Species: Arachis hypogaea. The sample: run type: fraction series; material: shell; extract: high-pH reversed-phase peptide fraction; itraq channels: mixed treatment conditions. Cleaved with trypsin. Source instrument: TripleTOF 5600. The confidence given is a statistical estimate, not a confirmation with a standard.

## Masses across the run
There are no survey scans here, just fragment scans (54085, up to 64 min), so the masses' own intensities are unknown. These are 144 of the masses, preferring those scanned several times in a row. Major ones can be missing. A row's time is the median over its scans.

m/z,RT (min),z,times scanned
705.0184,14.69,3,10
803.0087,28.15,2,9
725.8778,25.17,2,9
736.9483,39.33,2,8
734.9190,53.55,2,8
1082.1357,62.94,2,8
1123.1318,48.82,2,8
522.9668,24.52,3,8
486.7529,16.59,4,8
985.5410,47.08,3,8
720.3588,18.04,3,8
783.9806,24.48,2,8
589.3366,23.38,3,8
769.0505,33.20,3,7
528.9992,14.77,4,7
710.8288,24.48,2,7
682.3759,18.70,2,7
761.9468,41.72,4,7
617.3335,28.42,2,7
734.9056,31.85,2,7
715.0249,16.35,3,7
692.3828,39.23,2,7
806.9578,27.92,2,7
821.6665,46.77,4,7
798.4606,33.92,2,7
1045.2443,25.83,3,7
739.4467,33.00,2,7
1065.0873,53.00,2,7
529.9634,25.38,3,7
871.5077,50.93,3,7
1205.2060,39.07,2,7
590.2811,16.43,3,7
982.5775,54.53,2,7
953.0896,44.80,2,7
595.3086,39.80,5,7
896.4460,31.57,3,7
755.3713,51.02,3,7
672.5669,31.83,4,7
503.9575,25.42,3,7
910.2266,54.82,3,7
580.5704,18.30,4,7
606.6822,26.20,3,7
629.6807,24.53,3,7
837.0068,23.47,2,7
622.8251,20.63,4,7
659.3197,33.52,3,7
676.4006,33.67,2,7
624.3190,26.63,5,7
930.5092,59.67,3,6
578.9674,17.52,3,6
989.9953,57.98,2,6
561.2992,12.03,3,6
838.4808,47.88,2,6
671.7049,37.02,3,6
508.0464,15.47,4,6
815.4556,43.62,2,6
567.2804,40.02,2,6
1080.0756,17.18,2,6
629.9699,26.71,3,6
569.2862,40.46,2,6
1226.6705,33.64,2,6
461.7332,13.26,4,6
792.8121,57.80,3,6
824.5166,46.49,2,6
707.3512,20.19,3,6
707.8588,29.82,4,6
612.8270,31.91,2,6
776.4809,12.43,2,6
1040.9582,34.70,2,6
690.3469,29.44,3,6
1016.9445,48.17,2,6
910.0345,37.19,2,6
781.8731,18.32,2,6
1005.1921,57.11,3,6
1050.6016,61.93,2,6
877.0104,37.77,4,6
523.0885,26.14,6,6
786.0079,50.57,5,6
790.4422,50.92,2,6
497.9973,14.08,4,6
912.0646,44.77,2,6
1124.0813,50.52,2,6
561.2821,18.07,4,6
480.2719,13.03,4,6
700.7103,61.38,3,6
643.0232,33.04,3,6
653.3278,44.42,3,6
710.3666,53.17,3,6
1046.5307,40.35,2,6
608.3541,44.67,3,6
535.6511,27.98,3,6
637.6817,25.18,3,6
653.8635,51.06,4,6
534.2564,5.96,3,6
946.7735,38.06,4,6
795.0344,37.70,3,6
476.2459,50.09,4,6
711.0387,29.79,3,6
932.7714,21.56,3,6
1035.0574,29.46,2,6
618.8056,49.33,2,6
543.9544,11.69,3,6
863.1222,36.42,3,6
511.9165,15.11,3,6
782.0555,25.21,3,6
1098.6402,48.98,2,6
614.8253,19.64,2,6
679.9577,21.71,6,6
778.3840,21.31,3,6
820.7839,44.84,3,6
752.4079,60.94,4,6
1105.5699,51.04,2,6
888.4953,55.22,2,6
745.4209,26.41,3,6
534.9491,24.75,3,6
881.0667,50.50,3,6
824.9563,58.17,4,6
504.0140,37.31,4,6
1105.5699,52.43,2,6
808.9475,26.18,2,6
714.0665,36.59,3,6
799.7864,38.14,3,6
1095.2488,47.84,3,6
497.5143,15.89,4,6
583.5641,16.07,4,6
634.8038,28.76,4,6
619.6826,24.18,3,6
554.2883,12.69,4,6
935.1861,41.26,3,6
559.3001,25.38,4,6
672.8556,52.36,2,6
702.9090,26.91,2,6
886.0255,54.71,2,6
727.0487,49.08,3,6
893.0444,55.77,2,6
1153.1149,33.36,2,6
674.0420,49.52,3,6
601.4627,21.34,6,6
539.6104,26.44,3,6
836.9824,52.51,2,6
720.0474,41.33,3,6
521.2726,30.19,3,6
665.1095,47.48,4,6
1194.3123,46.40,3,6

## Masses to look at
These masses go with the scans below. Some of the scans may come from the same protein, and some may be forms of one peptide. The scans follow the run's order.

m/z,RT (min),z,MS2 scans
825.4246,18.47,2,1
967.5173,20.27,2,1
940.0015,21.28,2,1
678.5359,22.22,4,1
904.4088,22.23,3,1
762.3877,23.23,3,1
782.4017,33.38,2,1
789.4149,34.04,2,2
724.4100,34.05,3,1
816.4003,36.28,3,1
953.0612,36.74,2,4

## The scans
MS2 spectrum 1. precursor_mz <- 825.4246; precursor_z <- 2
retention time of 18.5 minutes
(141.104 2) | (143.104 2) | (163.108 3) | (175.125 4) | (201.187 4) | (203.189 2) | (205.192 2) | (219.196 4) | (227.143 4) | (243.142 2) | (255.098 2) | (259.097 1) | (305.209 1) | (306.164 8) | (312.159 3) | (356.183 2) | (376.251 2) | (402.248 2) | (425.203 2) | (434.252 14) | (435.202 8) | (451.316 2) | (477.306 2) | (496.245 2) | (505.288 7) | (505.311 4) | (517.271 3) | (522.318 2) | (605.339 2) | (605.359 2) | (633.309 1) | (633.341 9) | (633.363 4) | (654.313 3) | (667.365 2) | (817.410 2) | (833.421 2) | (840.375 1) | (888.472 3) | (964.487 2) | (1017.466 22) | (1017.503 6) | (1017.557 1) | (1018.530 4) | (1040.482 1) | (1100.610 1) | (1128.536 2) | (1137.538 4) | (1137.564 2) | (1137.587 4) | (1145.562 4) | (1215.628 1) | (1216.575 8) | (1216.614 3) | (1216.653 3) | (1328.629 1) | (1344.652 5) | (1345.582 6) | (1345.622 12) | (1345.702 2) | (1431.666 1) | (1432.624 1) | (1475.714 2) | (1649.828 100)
Fragment ions: 306.164 y2 +MR; 435.202 y3 +E; 833.421 y7; 1017.503 y9 +PS; 1145.562 y10 +Q; 1216.614 y11 +A; 434.252 b1 +(+304.21)-E; 505.288 b2 +A; 633.341 b3 +Q; 888.472 b6 +PSA; 1100.610 b8 +IV; 1475.714 b11 +DEM; 1128.536 y10-NH3; 477.306 a2; 605.359 a3
Best candidate: (+304.21)-EAQPSAIVDEMR
Confidence in the match: 99%
Competing matches: none in contention

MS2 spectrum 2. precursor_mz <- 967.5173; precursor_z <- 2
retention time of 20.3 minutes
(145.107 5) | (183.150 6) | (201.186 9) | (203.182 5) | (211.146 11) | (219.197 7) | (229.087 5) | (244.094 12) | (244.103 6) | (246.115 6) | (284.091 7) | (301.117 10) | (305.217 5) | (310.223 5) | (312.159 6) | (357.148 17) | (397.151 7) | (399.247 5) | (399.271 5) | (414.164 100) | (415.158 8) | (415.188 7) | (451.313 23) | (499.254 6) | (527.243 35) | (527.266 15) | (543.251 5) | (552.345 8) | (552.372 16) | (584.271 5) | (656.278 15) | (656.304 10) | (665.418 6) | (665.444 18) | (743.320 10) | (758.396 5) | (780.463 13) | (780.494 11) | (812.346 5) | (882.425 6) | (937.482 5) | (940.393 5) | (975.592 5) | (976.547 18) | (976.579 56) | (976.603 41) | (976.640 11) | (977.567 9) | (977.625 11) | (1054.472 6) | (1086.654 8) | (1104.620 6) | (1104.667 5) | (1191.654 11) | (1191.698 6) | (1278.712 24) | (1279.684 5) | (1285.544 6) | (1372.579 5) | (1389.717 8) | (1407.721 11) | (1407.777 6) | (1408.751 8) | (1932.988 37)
Fragment ions: 451.313 y1 +K(+304.21); 552.372 y2 +T; 665.444 y3 +L; 780.463 y4 +D; 976.603 y6 +PV; 1104.667 y7 +Q; 1191.698 y8 +S; 1278.712 y9 +S; 1407.777 y10 +E; 414.164 b4; 527.243 b5 +L; 656.278 b6 +E; 743.320 b7 +S; 1086.654 y7-H2O; 812.346 b8-H2O; 940.393 b9-H2O; 499.254 a5; 244.094 int(DQ)
Best candidate: (+42.01)-ADQGLESSQPVDLTK(+304.21)
Confidence in the match: 99%
Competing matches: none in contention

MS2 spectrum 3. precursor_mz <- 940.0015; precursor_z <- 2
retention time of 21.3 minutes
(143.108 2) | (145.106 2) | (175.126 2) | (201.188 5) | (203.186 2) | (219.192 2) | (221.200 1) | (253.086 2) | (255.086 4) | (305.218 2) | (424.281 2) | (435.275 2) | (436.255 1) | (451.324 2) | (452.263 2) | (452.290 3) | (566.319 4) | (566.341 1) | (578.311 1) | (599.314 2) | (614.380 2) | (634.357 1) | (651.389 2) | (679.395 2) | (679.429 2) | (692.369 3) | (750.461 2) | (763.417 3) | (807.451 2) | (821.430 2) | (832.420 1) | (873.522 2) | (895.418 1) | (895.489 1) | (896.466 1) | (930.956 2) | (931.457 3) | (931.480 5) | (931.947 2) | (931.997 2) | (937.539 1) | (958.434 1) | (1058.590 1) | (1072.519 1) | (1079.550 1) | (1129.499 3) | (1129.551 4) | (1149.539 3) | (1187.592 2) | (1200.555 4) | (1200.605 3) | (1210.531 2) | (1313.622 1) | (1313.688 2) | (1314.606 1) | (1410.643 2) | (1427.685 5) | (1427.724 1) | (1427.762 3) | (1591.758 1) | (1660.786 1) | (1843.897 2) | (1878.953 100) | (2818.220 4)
Fragment ions: 435.275 y3 +FLR; 692.369 y5 +QE; 821.430 y6 +E; 1072.519 y8 +NH; 1129.551 y9 +G; 1200.555 y10 +A; 1313.622 y11 +L; 1427.685 y12 +N; 452.290 b1 +(+304.21)-F; 566.319 b2 +N; 679.395 b3 +L; 807.451 b5 +AG; 1187.592 b8 +NHE; 1591.758 b11 +QEF; 1410.643 y12-NH3; 424.281 a1; 931.480 p-NH3²⁺; 1878.953 p
Best candidate: (+304.21)-FNLAGNHEQEFLR
Confidence in the match: 99%
Competing matches: none in contention

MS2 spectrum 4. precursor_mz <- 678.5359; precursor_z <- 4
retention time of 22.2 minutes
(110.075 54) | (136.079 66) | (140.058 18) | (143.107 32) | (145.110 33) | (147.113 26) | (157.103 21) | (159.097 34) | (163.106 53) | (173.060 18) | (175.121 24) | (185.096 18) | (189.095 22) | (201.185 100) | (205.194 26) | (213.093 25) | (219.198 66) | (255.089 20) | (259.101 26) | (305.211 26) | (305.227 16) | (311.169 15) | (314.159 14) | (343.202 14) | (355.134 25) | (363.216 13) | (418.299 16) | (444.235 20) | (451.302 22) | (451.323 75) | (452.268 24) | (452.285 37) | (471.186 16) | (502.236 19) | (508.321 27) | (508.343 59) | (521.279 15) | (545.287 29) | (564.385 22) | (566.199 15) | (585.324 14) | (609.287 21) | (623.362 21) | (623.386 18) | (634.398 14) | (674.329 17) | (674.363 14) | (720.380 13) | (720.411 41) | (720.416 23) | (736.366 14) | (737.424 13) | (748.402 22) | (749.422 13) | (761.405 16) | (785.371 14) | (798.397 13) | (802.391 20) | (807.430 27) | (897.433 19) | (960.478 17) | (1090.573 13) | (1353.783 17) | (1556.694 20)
Fragment ions: 175.121 y1 +R; 609.287 y4 +TWM(+15.99); 452.285 b1 +(+304.21)-F; 737.424 b4 +IDG; 1556.694 b10; 545.287 y4-CH4SO; 674.329 y5-CH4SO; 802.391 y6-CH4SO; 110.075 imm(H); 136.079 imm(Y)
Best candidate: (+304.21)-FIDGC(+57.02)YAHC(+57.02)QMGTQETWM(+15.99)R
Confidence in the match: 85%
Competing matches: none in contention

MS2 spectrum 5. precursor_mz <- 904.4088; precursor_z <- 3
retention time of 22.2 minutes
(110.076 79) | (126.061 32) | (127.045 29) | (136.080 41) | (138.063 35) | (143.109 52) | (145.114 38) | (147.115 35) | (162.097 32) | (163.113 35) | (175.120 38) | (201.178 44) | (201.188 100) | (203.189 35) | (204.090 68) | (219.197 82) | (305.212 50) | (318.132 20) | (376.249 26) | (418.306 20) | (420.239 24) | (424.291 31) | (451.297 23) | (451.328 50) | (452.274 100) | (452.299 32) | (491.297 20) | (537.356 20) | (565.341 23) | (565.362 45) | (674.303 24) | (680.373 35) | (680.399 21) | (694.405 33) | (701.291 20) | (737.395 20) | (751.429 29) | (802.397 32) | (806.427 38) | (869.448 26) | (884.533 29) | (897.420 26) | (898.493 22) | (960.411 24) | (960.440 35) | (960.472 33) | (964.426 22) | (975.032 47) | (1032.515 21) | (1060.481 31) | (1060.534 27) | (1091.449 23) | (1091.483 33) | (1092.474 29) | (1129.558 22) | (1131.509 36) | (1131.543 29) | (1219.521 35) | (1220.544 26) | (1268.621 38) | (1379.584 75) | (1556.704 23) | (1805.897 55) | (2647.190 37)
Same neutral mass as scan 4, in a different charge state and at about the same time. A modification may sit on another residue here, which would move the fragments between the two sites. The peaks in common include scan 4's b1, b10 and y1.
Fragment ions: 175.120 y1 +R; 452.274 b1 +(+304.21)-F; 565.362 b2 +I; 680.399 b3 +D; 1060.534 b6 +GC(+57.02)Y; 1131.543 b7 +A; 1268.621 b8 +H; 1556.704 b10 +C(+57.02)Q; 1379.584 y11-CH4SO; 424.291 a1; 1032.515 a6
Best candidate: (+304.21)-FIDGC(+57.02)YAHC(+57.02)QM(+15.99)GTQETWMR
Confidence in the match: 65%
Competing matches: (+304.21)-FIDGC(+57.02)YAHC(+57.02)QMGTQETWM(+15.99)R, 25%
The site of the modification is ambiguous.

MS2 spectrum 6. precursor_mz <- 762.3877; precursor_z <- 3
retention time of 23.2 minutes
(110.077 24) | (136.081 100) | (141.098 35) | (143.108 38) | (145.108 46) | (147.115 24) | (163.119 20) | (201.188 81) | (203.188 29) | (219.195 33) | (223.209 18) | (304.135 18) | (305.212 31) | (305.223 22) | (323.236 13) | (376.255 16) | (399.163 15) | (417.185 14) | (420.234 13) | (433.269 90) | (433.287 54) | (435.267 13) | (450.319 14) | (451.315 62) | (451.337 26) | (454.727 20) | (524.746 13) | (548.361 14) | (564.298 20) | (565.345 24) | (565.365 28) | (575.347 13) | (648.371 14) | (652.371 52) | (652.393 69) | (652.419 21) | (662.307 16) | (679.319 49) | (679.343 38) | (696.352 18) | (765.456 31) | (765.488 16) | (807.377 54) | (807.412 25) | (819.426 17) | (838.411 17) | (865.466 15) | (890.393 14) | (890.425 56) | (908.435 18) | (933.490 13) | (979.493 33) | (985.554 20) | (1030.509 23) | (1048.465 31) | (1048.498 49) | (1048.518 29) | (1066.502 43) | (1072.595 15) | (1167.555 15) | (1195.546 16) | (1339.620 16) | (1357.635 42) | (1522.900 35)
Fragment ions: 451.315 y1 +K(+304.21); 565.365 y2 +N; 652.393 y3 +S; 765.488 y4 +L; 985.554 y6 +GY; 1072.595 y7 +S; 433.269 b1 +(+304.21)-Q; 679.343 b3 +MD; 807.412 b4 +Q; 908.435 b5 +T; 979.493 b6 +A; 1066.502 b7 +S; 1357.635 b10 +FSG; 662.307 b3-NH3; 890.425 b5-H2O; 1048.498 b7-H2O; 1339.620 b10-H2O; 305.212 cleaved tag
Best candidate: (+304.21)-QMDQTASFSGYLSNK(+304.21)
Confidence in the match: 99%
Competing matches: none in contention

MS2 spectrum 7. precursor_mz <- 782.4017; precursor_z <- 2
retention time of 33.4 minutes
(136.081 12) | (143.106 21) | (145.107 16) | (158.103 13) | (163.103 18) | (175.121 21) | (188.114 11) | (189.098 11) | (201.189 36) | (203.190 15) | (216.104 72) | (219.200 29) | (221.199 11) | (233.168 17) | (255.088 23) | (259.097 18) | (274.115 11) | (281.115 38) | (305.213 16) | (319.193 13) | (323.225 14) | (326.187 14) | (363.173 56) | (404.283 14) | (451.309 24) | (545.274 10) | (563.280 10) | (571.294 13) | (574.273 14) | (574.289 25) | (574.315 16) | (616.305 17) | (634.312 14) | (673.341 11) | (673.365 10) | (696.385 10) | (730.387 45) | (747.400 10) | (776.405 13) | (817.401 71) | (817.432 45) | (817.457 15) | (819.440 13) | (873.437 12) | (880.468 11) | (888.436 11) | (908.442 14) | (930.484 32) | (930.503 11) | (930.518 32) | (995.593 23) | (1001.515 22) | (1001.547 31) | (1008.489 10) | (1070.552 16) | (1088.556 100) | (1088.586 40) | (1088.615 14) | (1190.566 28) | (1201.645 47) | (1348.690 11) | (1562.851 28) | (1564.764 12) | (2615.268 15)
Fragment ions: 175.121 y1 +R; 574.289 y6; 673.365 y7 +V; 730.387 y8 +G; 817.401 y9 +S; 930.503 y10 +L; 1001.547 y11 +A; 1088.556 y12 +S; 1201.645 y13 +L; 363.173 b3 +TNF; 563.280 b5 +LS; 634.312 b6 +A; 747.400 b7 +L; 326.187 y3-NH3; 1070.552 y12-H2O; 545.274 b5-H2O; 616.305 b6-H2O; 873.437 b9-H2O
Best candidate: TNFLSALSGVGSSPAR
Confidence in the match: 99%
Competing matches: none in contention

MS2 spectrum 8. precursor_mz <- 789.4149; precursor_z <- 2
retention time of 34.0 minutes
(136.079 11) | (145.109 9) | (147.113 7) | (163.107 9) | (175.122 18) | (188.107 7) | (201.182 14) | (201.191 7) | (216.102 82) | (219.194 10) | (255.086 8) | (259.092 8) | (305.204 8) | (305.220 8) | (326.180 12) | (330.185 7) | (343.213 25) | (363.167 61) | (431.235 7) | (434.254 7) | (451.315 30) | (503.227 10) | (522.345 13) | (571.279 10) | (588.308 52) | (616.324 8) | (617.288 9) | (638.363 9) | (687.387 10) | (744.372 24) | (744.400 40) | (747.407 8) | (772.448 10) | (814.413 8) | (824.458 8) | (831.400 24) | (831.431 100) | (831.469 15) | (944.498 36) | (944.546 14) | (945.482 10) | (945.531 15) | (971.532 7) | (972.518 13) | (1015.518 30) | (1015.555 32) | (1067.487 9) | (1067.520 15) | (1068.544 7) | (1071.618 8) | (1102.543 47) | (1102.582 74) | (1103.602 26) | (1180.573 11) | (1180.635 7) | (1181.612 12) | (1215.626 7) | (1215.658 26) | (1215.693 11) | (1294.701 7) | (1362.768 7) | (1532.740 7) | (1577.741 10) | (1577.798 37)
Fragment ions: 175.122 y1 +R; 343.213 y3 +PA; 588.308 y6 +GST; 687.387 y7 +V; 744.400 y8 +G; 831.431 y9 +S; 944.498 y10 +L; 1015.555 y11 +A; 1102.582 y12 +S; 1215.658 y13 +L; 216.102 b2 +TN; 363.167 b3 +F; 747.407 b7; 326.180 y3-NH3; 571.279 y6-NH3; 814.413 y9-NH3; 617.288 b6-NH3; 972.518 b10-H2O
Best candidate: TNFLSALSGVGSTPAR
Confidence in the match: 99%
Competing matches: none in contention

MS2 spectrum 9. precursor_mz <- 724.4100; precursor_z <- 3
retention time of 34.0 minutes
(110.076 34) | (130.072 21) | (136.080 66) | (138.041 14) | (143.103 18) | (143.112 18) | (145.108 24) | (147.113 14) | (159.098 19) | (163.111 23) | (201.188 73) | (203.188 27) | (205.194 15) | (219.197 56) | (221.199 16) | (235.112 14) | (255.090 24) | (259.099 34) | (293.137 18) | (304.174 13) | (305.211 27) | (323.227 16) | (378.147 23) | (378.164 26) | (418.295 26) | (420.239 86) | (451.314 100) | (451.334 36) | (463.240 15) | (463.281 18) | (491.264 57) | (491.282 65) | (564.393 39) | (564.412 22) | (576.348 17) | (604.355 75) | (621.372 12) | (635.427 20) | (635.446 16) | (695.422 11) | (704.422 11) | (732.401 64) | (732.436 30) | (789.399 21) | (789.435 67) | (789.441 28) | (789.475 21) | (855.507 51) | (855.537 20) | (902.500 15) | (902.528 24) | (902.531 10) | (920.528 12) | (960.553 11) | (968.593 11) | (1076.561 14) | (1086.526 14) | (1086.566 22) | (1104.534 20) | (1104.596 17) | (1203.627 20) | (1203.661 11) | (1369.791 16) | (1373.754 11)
Fragment ions: none
Best candidate: unidentified

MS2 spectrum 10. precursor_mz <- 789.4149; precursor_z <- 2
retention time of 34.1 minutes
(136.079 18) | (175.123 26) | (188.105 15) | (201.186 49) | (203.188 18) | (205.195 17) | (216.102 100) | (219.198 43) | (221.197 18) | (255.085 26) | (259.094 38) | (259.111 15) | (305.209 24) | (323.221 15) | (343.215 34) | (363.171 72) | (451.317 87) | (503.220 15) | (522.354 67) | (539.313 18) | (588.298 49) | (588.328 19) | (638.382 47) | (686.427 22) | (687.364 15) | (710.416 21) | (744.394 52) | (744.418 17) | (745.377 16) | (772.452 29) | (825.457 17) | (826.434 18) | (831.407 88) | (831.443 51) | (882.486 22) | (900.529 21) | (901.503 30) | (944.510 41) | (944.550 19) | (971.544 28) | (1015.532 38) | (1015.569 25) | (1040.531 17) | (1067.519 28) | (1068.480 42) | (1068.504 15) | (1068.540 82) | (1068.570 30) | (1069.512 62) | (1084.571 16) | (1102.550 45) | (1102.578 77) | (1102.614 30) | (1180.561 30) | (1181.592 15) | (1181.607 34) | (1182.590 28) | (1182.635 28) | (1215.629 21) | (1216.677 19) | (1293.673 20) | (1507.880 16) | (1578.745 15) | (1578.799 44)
The same precursor as scan 8 and at about the same time. The peaks in common include scan 8's b3, y1, y3, y8, y9, y10, y11 and y12.
Fragment ions: 175.123 y1 +R; 343.215 y3 +PA; 588.328 y6 +GST; 744.394 y8 +GV; 831.443 y9 +S; 944.510 y10 +L; 1015.569 y11 +A; 1102.578 y12 +S; 216.102 b2 +TN; 363.171 b3 +F; 1084.571 y12-H2O; 188.105 a2
Best candidate: TNFLSALSGVGSTPAR
Confidence in the match: 99%
Competing matches: none in contention

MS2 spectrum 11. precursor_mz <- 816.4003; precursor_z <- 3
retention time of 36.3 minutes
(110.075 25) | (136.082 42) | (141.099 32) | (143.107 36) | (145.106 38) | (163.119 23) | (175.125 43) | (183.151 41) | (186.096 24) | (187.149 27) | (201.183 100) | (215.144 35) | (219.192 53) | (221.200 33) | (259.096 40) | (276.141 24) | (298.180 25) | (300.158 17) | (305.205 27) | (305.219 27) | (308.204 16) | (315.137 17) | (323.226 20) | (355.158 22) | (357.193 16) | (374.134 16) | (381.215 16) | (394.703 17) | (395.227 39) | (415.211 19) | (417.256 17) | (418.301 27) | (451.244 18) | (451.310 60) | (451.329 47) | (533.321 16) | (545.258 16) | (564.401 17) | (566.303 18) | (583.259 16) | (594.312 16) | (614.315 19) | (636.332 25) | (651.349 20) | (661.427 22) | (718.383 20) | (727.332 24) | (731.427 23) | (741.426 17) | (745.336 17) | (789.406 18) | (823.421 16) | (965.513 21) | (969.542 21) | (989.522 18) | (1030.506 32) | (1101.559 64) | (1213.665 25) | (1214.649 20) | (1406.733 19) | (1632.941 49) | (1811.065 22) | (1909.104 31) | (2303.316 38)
Fragment ions: 594.312 b3 +(+304.21)-AM(+15.99)A; 651.349 b4 +G; 394.703 b5²⁺ +H; 451.244 b6²⁺ +L; 1030.506 b7 +E; 1101.559 b8 +A; 1214.649 b9 +L; 636.332 b10²⁺ +G
Best candidate: (+304.21)-AM(+15.99)AGHLEALGYAPEM(+15.99)QFQF
Confidence in the match: 90%
Competing matches: none in contention

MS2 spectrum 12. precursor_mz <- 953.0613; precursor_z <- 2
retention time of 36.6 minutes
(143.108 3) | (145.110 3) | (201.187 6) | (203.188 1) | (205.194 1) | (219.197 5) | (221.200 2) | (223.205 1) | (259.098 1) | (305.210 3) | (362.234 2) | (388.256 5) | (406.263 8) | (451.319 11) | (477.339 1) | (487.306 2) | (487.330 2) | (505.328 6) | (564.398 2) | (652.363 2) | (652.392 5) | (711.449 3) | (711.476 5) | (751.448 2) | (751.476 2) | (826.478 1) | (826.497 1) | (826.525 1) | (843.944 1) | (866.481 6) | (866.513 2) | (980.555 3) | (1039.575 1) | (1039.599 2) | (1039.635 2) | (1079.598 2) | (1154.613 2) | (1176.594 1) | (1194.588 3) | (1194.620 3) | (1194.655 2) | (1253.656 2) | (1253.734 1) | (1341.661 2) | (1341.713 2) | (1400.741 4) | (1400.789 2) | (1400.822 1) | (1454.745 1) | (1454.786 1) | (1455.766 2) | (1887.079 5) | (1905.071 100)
Fragment ions: 451.319 y1 +K(+304.21); 564.398 y2 +L; 711.476 y3 +F; 826.497 y4 +D; 1039.599 y6 +NV; 1154.613 y7 +D; 1400.789 y9 +FV; 406.263 b1 +(+304.21)-T; 505.328 b2 +V; 652.392 b3 +F; 751.476 b4 +V; 866.481 b5 +D; 1079.598 b7 +NV; 1194.620 b8 +D; 1341.713 b9 +F; 1454.786 b10 +L; 477.339 a2; 305.210 cleaved tag
Best candidate: (+304.21)-TVFVDNVDFLK(+304.21)
Confidence in the match: 99%
Competing matches: none in contention

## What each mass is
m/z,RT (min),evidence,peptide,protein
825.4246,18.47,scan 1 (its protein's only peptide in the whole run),(+304.21)-EAQPSAIVDEMR,EIF6 (rests on one peptide)
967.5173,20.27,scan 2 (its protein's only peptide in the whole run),(+42.01)-ADQGLESSQPVDLTK(+304.21),TATA-box-binding protein (A0A445BR06) (rests on one peptide)
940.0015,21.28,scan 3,(+304.21)-FNLAGNHEQEFLR,Cupin type-1 domain-containing protein (A0A444YLX0)
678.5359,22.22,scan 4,(+304.21)-FIDGC(+57.02)YAHC(+57.02)QMGTQETWM(+15.99)R,Pectin acetylesterase (A0A444WW48)
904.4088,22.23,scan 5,(+304.21)-FIDGC(+57.02)YAHC(+57.02)QM(+15.99)GTQETWMR (site uncertain),Pectin acetylesterase (A0A444WW48)
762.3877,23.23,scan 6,(+304.21)-QMDQTASFSGYLSNK(+304.21),Pectin acetylesterase (A0A444WW48)
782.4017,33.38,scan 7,TNFLSALSGVGSSPAR,Pectin acetylesterase (A0A444WW48)
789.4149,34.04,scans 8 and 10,TNFLSALSGVGSTPAR,a variant or close relative of Pectin acetylesterase (A0A444WW48)
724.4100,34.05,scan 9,not assigned,-
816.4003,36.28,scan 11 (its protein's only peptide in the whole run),(+304.21)-AM(+15.99)AGHLEALGYAPEM(+15.99)QFQF,NADH-cytochrome b5 reductase (A0A445CS99) (rests on one peptide)
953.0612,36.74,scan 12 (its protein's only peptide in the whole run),(+304.21)-TVFVDNVDFLK(+304.21),lactoylglutathione lyase (A0A445DY22) (rests on one peptide)

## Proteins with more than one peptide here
- Scans 4, 5, 6, 7, 8 and 10: 4 peptides of Pectin acetylesterase (Ahy_B10g100318, A0A444WW48) or of its close relatives.